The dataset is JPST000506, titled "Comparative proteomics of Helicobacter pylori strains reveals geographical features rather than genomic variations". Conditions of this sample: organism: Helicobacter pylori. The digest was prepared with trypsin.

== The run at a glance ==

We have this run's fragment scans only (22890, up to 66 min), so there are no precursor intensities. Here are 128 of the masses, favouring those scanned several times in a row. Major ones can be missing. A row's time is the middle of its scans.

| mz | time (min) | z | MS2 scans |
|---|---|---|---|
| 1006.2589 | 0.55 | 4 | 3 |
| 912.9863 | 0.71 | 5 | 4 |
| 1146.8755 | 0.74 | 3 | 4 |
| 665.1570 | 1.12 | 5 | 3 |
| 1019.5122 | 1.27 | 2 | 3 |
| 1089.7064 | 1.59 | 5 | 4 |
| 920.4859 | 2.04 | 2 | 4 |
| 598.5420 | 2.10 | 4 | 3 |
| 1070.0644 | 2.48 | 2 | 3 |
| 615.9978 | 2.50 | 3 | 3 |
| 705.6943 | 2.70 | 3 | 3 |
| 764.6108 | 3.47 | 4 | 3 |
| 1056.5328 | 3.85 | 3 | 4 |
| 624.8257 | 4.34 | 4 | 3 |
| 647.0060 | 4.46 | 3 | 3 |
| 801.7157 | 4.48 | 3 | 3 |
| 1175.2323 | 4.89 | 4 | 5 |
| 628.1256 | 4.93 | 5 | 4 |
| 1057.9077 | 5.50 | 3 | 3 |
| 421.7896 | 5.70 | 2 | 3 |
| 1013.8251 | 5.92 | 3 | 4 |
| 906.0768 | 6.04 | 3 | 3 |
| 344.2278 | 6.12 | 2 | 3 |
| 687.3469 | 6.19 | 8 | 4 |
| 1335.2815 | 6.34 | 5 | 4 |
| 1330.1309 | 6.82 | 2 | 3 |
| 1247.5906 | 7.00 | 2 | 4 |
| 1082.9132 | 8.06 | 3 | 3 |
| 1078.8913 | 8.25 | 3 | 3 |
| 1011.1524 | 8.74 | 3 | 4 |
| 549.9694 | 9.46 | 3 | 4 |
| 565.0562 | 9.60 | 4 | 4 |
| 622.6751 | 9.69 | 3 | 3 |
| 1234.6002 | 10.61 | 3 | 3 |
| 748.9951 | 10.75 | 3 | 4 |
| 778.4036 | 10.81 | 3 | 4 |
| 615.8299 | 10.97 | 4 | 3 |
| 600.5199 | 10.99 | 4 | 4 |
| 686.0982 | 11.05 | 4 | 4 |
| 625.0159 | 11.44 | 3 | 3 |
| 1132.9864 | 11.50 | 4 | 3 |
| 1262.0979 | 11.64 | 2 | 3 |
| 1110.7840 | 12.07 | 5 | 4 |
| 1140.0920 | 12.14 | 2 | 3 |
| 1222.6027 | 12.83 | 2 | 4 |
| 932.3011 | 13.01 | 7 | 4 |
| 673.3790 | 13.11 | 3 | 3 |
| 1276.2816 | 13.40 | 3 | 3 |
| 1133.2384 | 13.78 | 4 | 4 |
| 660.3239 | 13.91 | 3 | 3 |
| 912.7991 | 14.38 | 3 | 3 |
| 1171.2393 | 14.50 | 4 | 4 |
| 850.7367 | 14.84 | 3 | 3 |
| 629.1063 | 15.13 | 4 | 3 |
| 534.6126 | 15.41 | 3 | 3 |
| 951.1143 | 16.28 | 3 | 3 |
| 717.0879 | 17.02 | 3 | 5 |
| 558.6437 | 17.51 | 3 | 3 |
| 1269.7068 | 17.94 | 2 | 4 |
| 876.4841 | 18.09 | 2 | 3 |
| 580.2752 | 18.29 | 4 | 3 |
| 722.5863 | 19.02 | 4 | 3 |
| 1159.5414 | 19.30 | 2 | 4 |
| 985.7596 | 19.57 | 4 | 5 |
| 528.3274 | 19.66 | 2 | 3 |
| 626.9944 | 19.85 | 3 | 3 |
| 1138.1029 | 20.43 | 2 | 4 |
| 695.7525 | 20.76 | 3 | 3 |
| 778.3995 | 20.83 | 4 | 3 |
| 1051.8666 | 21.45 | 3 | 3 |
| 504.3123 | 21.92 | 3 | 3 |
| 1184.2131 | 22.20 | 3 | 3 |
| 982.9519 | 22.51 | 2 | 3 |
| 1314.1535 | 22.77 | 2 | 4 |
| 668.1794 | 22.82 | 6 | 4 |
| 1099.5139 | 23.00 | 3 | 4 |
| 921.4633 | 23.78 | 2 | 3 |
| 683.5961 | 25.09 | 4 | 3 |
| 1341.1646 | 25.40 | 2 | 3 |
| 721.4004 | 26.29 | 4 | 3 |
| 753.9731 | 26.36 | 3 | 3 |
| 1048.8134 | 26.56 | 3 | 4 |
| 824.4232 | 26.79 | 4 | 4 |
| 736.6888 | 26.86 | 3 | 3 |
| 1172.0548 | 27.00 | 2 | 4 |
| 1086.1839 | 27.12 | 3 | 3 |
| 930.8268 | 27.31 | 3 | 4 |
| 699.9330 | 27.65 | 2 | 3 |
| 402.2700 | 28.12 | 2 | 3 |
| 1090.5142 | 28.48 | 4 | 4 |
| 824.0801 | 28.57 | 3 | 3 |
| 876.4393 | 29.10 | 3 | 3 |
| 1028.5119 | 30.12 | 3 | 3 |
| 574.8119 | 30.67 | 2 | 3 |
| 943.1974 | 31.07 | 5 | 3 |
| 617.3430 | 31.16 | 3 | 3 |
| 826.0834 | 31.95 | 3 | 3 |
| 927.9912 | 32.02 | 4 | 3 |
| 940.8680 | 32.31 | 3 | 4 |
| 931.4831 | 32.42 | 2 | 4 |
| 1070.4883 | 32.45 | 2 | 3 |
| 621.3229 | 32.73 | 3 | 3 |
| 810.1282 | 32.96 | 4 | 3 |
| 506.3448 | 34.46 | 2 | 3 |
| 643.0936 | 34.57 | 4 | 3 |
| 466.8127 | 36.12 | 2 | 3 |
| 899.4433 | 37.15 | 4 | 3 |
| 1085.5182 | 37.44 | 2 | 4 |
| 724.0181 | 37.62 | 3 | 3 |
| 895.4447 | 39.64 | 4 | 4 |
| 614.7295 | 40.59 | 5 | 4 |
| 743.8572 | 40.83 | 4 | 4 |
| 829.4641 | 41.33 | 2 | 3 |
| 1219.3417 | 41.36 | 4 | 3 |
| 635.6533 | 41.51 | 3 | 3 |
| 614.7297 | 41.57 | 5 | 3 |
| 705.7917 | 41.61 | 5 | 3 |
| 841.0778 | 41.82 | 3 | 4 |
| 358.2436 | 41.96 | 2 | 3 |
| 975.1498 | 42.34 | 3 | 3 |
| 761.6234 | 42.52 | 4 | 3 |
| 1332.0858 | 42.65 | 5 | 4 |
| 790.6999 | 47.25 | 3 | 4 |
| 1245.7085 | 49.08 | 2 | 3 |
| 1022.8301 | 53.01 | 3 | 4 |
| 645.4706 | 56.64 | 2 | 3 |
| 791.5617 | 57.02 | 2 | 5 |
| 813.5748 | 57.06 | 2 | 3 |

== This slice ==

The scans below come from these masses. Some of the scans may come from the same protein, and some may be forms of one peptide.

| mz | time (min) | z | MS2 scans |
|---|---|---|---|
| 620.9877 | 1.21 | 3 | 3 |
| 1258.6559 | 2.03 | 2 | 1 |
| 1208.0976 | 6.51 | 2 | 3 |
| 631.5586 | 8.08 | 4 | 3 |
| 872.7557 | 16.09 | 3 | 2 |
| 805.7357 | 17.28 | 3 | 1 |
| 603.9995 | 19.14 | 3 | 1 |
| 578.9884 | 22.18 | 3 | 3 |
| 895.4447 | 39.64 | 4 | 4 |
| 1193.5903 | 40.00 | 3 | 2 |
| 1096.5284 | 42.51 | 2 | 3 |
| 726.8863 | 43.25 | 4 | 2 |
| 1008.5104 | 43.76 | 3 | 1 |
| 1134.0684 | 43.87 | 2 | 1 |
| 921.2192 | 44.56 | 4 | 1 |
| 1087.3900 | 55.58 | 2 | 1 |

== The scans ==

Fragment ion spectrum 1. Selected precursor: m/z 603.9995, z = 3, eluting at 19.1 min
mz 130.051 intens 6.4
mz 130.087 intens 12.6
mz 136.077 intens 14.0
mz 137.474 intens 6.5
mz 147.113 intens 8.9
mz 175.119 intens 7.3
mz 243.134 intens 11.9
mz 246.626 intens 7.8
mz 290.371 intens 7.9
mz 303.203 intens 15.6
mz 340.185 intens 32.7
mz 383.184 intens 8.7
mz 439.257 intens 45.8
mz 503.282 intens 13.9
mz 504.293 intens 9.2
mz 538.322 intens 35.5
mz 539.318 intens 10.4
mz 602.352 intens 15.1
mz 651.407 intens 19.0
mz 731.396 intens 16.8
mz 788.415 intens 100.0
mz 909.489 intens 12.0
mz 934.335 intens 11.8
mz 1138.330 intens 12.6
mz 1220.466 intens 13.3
Sequences that fit:
- PLEVVLEELGEVAEGVK [secure, 99%]
Protein: Glycerol-3-phosphate dehydrogenase [NAD(P)+] (gpsA, O25614)
Peak assignments: y1 147.113; y3 303.203; y5 503.282; y6 602.352; y7 731.396; y8 788.415; b3 340.185; b4 439.257; b5 538.322; b6 651.407; b8 909.489; y1-NH3 130.087; internal-LE 243.134

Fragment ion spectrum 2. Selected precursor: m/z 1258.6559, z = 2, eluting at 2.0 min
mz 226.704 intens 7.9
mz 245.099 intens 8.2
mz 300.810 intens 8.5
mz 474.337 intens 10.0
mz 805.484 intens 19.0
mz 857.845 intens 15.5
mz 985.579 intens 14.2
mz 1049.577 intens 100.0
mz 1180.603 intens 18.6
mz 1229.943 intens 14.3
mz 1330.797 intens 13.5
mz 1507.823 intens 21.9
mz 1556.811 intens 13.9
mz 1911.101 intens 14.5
Sequences that fit:
- TLTSSFESGVITLMPM[+15.9949]PSFTLIK [uncertain, 60%]
Protein: Fumarate reductase iron-sulfur subunit (HGK51_00885, A0A086RSG6), if the peptide is right
Peak assignments: y4 474.337; y7 805.484; y9 1049.577; y10 1180.603; y13 1507.823; y9-CH4SO 985.579

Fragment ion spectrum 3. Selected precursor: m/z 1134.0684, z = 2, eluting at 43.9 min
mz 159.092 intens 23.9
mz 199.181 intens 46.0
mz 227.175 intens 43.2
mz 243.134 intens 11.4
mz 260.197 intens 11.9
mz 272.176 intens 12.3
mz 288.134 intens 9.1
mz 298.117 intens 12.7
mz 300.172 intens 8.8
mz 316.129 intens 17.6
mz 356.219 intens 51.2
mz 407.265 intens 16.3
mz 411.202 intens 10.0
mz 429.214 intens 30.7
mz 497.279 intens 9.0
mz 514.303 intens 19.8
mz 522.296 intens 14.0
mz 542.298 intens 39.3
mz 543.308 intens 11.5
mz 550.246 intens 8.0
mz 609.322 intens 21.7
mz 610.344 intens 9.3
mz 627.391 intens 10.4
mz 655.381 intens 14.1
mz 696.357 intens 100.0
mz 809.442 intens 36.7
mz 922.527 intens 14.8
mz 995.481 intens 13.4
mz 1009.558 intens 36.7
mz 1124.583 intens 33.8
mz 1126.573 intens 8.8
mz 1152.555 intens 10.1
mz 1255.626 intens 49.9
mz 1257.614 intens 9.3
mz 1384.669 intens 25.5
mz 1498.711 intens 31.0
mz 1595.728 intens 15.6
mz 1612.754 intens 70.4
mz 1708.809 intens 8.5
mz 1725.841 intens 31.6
Sequences that fit:
- LLEWLNNEMDSLISSDFLK [secure, 99%]
Protein: Amino acid binding protein (cjaA, Q9RNF9)
Peak assignments: y2 260.197; y3 407.265; y4 522.296; y5 609.322; y6 696.357; y7 809.442; y8 922.527; y9 1009.558; y10 1124.583; y11 1255.626; y12 1384.669; y13 1498.711; y14 1612.754; y15 1725.841; b2 227.175; b3 356.219; b4 542.298; b5 655.381; y14-NH3 1595.728; y15-NH3 1708.809; b8-NH3 995.481; a2 199.181; a4 514.303; a5 627.391; internal-LE 243.134; internal-WL-CO 272.176; internal-EW-CO 288.134; internal-EW-H2O 298.117; internal-WL 300.172; internal-EW 316.129; internal-LEW-H2O 411.202; internal-LEW 429.214; imm(W) 159.092

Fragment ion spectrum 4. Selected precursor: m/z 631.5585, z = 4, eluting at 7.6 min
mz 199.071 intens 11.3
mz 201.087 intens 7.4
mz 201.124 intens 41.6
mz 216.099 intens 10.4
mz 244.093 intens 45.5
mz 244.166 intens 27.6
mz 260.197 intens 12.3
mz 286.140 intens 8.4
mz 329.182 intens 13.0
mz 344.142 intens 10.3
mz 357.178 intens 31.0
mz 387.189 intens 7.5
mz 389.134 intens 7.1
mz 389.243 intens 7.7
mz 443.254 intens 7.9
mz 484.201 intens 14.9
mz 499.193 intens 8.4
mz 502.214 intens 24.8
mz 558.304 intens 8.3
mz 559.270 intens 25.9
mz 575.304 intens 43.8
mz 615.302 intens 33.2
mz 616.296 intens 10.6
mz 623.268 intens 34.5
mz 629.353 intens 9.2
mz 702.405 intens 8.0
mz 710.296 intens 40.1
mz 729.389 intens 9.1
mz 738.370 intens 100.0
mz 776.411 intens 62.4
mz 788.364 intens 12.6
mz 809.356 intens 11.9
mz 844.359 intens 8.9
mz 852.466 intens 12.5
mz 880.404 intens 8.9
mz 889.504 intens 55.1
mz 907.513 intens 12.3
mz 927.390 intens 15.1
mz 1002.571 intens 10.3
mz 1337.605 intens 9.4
Sequences that fit:
- LGDTDLIAEVEHDYTIYGEELK [probable, 90%]
Protein: Urease subunit beta (ureB, P69996)
Peak assignments: y2 260.197; y3 389.243; y5 575.304; y6 738.370; b3 286.140; b4 387.189; b5 502.214; b6 615.302; b5-H2O 484.201; internal-GDTD 389.134; internal-TDLI 443.254

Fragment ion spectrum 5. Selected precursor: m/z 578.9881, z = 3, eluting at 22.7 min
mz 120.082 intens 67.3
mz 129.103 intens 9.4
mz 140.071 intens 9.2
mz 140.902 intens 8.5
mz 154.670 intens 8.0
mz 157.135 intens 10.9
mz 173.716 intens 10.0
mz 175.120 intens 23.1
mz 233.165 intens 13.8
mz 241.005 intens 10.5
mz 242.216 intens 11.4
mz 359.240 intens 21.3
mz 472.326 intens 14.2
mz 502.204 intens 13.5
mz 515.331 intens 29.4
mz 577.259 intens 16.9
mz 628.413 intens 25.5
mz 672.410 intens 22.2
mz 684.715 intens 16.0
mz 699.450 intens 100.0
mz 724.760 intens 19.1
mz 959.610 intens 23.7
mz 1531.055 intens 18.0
Sequences that fit:
- ETPSM[+15.9949]TLFIALNLIR [probable, 90%]
Protein: Fumarate reductase iron-sulfur subunit (HGK51_00885, A0A086RSG6)
Peak assignments: y1 175.120; y4 515.331; y5 628.413; y6 699.450; y8 959.610; imm(F) 120.082

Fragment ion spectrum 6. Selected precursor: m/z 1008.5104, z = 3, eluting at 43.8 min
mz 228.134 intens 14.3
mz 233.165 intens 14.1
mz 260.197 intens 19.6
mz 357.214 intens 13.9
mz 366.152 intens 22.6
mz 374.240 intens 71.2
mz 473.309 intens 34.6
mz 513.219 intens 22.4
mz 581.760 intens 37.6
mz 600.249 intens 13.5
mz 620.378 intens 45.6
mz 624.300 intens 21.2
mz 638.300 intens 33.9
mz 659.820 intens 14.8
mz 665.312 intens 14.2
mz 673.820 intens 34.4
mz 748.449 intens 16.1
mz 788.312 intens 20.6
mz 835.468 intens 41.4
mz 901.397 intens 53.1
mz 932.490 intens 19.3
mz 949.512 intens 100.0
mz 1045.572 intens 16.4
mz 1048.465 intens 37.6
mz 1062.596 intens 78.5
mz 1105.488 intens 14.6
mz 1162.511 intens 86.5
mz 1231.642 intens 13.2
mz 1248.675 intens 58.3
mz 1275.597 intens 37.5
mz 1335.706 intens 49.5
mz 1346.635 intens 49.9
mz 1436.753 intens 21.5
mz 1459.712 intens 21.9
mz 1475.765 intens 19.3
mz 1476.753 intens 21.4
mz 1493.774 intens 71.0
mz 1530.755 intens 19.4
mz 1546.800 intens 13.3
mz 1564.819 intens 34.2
Sequences that fit:
- NNHFSMGLFGGIALAGTSWLNSQFVNLK [secure, 99%]
Protein: HopQ (hopQ, Q3KRX1)
Peak assignments: y2 260.197; y3 374.240; y4 473.309; y5 620.378; y7 835.468; y8 949.512; y9 1062.596; y10 1248.675; y11 1335.706; y12 1436.753; y13 1493.774; y14 1564.819; b3 366.152; b4 513.219; b5 600.249; b7 788.312; b8 901.397; b9 1048.465; b10 1105.488; b11 1162.511; b11++ 581.760; b12 1275.597; b12++ 638.300; b13 1346.635; b13++ 673.820; b14 1459.712; b15 1530.755; y3-NH3 357.214; y8-NH3 932.490; y9-NH3 1045.572; y10-NH3 1231.642; y13-H2O 1475.765; y13-NH3 1476.753; y14-H2O 1546.800; b13-NH3++ 665.312; internal-LN 228.134

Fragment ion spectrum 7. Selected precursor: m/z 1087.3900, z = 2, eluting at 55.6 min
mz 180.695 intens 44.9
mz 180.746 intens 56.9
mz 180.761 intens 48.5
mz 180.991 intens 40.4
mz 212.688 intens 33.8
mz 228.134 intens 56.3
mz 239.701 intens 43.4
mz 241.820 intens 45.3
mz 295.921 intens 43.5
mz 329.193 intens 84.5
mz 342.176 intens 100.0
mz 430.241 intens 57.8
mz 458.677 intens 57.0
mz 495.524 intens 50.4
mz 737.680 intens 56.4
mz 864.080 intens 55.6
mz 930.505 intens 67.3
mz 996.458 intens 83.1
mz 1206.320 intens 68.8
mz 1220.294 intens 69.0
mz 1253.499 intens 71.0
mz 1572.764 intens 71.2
Sequences that fit: not identified

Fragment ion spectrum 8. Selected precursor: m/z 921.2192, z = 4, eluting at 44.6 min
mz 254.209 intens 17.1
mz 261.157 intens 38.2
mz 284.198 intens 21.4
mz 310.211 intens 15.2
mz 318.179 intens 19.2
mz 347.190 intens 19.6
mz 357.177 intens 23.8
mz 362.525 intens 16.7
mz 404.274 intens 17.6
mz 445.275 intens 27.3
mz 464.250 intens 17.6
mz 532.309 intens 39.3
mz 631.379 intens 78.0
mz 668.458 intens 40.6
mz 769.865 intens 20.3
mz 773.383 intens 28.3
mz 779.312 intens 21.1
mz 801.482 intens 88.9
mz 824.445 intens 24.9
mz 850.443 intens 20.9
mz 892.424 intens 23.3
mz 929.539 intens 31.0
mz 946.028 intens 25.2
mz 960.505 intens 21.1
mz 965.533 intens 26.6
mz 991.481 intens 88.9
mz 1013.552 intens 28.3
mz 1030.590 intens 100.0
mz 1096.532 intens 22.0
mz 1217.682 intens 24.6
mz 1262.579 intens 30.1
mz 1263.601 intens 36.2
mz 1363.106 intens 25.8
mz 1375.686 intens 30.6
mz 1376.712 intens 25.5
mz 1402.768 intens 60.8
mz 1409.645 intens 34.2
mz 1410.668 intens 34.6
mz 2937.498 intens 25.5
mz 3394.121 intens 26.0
Sequences that fit: no reliable match

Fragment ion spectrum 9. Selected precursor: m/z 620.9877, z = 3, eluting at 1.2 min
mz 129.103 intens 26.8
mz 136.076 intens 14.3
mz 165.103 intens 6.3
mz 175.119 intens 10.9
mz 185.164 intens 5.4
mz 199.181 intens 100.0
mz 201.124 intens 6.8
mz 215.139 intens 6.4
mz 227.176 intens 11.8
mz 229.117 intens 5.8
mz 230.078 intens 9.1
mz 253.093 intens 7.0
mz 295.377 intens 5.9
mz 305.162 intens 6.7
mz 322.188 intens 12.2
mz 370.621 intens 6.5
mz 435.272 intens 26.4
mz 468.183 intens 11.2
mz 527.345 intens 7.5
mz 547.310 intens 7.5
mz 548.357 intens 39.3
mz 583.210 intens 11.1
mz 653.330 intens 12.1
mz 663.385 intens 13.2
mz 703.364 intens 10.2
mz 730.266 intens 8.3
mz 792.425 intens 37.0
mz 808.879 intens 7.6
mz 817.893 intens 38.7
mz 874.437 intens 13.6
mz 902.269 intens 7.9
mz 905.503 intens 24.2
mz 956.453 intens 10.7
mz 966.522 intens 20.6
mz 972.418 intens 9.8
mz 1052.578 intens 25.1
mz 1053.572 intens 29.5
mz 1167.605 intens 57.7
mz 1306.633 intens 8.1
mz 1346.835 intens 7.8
Sequences that fit:
- LLNN[+0.9840]THDFLEDLIFR [uncertain, 50%]
- LLN[+0.9840]NTHDFLEDLIFR [uncertain, 45%]
Localization is not certain.
Protein: Type IV secretion system apparatus protein CagM (cagM, A0AB37UXI4)
Peak assignments (top candidate): y1 175.119; y2 322.188; y3 435.272; y4 548.357; y5 663.385; y6 792.425; y7 905.503; y8 1052.578; y9 1167.605; y11++ 703.364; y13++ 817.893; y14++ 874.437; b2 227.176; b8 956.453; y2-NH3 305.162; a2 199.181; internal-DL-CO 201.124; internal-DL 229.117; internal-NN[+0.9840] 230.078; internal-HD 253.093; internal-NN[+0.9840]TH 468.183

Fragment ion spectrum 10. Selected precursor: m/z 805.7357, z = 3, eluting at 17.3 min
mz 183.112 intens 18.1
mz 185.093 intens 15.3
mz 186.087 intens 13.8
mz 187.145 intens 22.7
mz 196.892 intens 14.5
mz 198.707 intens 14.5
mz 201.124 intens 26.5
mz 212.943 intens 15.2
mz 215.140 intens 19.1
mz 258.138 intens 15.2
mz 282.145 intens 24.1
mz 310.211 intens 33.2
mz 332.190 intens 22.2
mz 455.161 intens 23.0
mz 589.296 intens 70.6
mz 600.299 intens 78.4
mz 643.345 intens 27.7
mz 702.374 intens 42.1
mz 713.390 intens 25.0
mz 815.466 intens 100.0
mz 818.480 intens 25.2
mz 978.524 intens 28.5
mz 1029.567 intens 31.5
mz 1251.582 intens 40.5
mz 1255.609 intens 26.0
Sequences that fit:
- VPDGFAITSEAYWYLLEQGGAK [probable, 90%]
Protein: Phosphoenolpyruvate synthase (ppsA, P56070)
Peak assignments: y4 332.190; y6 589.296; y7 702.374; y8 815.466; y9 978.524; b12 1251.582; y2-NH3 201.124; internal-QG 186.087; internal-IT-CO 187.145; internal-IT 215.140

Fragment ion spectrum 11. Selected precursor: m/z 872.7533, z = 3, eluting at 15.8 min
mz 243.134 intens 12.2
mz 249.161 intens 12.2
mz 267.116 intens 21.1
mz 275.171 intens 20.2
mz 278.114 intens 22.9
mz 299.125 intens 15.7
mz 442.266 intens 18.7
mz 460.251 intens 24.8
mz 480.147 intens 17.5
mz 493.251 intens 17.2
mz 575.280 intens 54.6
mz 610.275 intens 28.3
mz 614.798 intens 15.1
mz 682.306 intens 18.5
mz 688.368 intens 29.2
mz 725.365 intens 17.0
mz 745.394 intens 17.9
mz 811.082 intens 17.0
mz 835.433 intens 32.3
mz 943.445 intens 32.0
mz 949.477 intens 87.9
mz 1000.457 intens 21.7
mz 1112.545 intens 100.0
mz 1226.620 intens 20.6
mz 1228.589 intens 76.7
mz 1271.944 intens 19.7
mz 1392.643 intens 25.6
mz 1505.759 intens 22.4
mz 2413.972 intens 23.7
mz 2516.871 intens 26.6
Sequences that fit:
- MNNHLYGLGIDYLYNFIDNAQK [secure, 99%]
Protein: Outer membrane beta-barrel protein (B0X41_06990, A0AB36KAF9)
Peak assignments: y2 275.171; y4 460.251; y5 575.280; y6 688.368; y7 835.433; y8 949.477; y9 1112.545; b5 610.275; b8 943.445; b9 1000.457; b11 1228.589; b11++ 614.798; internal-YN 278.114

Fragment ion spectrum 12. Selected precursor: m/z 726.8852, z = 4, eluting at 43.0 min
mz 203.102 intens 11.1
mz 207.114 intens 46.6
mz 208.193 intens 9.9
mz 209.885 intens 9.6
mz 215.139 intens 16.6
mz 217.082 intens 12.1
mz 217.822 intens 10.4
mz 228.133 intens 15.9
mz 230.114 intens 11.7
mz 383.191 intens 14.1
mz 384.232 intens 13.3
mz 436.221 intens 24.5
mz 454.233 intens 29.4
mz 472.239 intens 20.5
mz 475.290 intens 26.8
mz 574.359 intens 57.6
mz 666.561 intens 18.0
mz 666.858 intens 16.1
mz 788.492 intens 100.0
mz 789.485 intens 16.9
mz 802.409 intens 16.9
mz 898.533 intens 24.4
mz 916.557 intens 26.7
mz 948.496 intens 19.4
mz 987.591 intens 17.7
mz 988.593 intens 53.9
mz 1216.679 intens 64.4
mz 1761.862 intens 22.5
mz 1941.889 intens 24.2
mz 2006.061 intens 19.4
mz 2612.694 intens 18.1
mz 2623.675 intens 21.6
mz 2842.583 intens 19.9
Sequences that fit:
- TTTSVIDTTNDAQNLLTQAQTIVNTLK [probable, 90%]
Protein: HopQ (hopQ, Q3KRX1)
Peak assignments: y4 475.290; y5 574.359; y7 788.492; y8 916.557; y9 987.591; y11 1216.679; b2 203.102; y8-H2O 898.533; b5-H2O 472.239; internal-LT 215.139; internal-DT 217.082; internal-TQ 230.114

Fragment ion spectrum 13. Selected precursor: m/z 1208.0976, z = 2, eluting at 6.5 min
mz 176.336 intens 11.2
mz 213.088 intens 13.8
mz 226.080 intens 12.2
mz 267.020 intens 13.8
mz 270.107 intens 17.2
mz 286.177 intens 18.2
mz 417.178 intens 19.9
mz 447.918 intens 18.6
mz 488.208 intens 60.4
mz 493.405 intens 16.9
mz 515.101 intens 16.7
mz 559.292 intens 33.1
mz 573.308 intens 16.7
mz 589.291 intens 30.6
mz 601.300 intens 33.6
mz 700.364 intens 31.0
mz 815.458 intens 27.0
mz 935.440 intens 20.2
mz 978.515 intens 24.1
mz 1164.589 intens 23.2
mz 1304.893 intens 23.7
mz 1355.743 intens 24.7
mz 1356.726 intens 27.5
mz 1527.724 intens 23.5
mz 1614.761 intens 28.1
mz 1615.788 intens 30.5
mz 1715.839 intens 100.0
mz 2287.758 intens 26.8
Same neutral mass as scan 10, in a different charge state, but 11 min earlier. The peaks in common include scan 10's y6, y8 and y9.
Sequences that fit:
- VPDGFAITSEAYWYLLEQGGAK [probable, 90%]
Protein: Phosphoenolpyruvate synthase (ppsA, P56070)
Peak assignments: y6 589.291; y8 815.458; y9 978.515; y10 1164.589; y13 1527.724; y14 1614.761; y15 1715.839; b7 700.364; internal-PDG 270.107; internal-PDGFA 488.208

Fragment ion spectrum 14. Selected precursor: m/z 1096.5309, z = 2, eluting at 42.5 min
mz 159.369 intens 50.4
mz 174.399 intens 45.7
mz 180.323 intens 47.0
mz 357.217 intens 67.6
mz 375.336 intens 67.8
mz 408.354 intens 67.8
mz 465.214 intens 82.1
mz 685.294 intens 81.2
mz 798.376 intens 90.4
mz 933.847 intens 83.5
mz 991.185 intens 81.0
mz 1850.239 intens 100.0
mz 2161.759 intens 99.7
Sequences that fit:
- SVLGLWNSM[+15.9949]GYAVIC[+57.0215]GGYTK [uncertain, 60%]
Protein: HopQ (hopQ, Q3KRX1), if the peptide is right
Peak assignments: y6 685.294; y7 798.376; b4 357.217

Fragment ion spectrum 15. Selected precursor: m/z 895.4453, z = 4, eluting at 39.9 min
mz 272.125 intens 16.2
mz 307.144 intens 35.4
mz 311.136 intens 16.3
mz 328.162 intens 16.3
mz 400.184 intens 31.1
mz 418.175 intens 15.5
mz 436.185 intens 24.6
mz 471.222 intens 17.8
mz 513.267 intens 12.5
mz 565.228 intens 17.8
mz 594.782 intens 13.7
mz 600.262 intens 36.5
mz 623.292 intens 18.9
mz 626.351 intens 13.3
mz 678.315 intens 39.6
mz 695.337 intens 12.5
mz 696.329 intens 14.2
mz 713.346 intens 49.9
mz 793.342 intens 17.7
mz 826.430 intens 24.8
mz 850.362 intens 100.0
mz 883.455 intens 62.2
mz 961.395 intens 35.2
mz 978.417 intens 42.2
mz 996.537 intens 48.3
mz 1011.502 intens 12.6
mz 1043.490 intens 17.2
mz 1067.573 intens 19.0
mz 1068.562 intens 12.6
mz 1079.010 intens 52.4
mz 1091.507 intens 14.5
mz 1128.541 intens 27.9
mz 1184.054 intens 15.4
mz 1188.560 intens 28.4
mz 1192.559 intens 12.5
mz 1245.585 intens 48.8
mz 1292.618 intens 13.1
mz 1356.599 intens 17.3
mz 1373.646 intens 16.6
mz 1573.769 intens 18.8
Sequences that fit:
- AEAQAEILGLAQQVANNFHSIQGPIQGDLEEC[+57.0215]K [secure, 99%]
Protein: SabA family sialic acid-binding adhesin (RGC63_07145, A0AAW9KWM8)
Peak assignments: y2 307.144; y3 436.185; y4 565.228; y5 678.315; y6 793.342; y7 850.362; y8 978.417; y9 1091.507; y10 1188.560; y10++ 594.782; y11 1245.585; y11++ 623.292; y12 1373.646; y14 1573.769; y18++ 1043.490; y19++ 1079.010; y20++ 1128.541; y21++ 1192.559; b3 272.125; b4 400.184; b5 471.222; b6 600.262; b7 713.346; b8 826.430; b9 883.455; b10 996.537; b11 1067.573; y3-H2O 418.175; y8-NH3 961.395; y12-NH3 1356.599; y21-NH3++ 1184.054; b7-H2O 695.337; b7-NH3 696.329; internal-AQQ 328.162

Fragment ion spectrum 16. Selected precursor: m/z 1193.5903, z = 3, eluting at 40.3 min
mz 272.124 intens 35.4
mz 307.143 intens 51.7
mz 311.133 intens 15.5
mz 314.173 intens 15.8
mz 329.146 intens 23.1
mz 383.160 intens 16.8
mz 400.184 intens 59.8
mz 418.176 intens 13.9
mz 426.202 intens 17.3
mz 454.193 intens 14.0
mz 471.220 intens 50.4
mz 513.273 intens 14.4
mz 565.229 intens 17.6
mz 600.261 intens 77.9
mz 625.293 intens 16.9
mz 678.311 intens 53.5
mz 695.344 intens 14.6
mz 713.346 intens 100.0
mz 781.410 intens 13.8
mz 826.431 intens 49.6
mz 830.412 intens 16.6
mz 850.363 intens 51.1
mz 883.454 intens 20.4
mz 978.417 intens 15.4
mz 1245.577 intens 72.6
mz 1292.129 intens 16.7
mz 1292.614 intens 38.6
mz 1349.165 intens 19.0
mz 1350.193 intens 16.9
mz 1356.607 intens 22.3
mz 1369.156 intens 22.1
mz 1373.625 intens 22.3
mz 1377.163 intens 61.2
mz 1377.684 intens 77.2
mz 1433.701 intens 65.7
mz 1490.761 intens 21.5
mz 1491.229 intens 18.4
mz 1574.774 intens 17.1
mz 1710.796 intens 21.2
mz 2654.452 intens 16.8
Same neutral mass as scan 15, in a different charge state and at about the same time. The peaks in common include scan 15's b9, y2, y4, y5, y7, y8, y11 and y12.
Sequences that fit:
- AEAQAEILGLAQQVANNFHSIQGPIQGDLEEC[+57.0215]K [secure, 99%]
Protein: SabA family sialic acid-binding adhesin (RGC63_07145, A0AAW9KWM8)
Peak assignments: y2 307.143; y4 565.229; y5 678.311; y7 850.363; y8 978.417; y11 1245.577; y12 1373.625; y15 1710.796; y23++ 1292.129; y25++ 1377.163; y26++ 1433.701; b3 272.124; b4 400.184; b5 471.220; b6 600.261; b7 713.346; b8 826.431; b9 883.454; y3-H2O 418.176; y12-NH3 1356.607; b4-NH3 383.160; b5-NH3 454.193; b7-H2O 695.344; internal-EAQ-H2O 311.133; internal-AEI 314.173; internal-EAQ 329.146

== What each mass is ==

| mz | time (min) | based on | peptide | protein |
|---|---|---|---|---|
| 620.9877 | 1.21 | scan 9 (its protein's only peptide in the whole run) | LLNN[+0.9840]THDFLEDLIFR (site uncertain) | cagM (rests on one peptide) |
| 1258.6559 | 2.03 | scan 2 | TLTSSFESGVITLMPM[+15.9949]PSFTLIK (uncertain) | Fumarate reductase iron-sulfur subunit (A0A086RSG6), if the peptide is right |
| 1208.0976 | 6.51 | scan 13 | VPDGFAITSEAYWYLLEQGGAK | ppsA |
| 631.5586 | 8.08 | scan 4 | LGDTDLIAEVEHDYTIYGEELK | ureB |
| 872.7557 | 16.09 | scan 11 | MNNHLYGLGIDYLYNFIDNAQK | Outer membrane beta-barrel protein (A0AB36KAF9) |
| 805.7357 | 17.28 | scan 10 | VPDGFAITSEAYWYLLEQGGAK | ppsA |
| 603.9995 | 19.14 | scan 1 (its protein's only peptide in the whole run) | PLEVVLEELGEVAEGVK | gpsA (rests on one peptide) |
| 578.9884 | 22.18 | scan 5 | ETPSM[+15.9949]TLFIALNLIR | Fumarate reductase iron-sulfur subunit (A0A086RSG6) |
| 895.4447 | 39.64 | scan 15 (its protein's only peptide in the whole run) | AEAQAEILGLAQQVANNFHSIQGPIQGDLEEC[+57.0215]K | SabA family sialic acid-binding adhesin (A0AAW9KWM8) (rests on one peptide) |
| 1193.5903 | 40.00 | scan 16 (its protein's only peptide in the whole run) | AEAQAEILGLAQQVANNFHSIQGPIQGDLEEC[+57.0215]K | SabA family sialic acid-binding adhesin (A0AAW9KWM8) (rests on one peptide) |
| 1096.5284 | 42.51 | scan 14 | SVLGLWNSM[+15.9949]GYAVIC[+57.0215]GGYTK (uncertain) | hopQ, if the peptide is right |
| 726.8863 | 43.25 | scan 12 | TTTSVIDTTNDAQNLLTQAQTIVNTLK | hopQ |
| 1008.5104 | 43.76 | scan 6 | NNHFSMGLFGGIALAGTSWLNSQFVNLK | hopQ |
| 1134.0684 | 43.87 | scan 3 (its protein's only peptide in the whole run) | LLEWLNNEMDSLISSDFLK | cjaA (rests on one peptide) |
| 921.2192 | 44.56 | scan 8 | unknown | - |
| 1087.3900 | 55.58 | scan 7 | unknown | - |

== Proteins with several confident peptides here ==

- Scans 6 and 12: 2 peptides of HopQ (hopQ, Q3KRX1). These scans cover residues 228-254 and 532-559 of its 639 residues. Scan 14 may belong here too.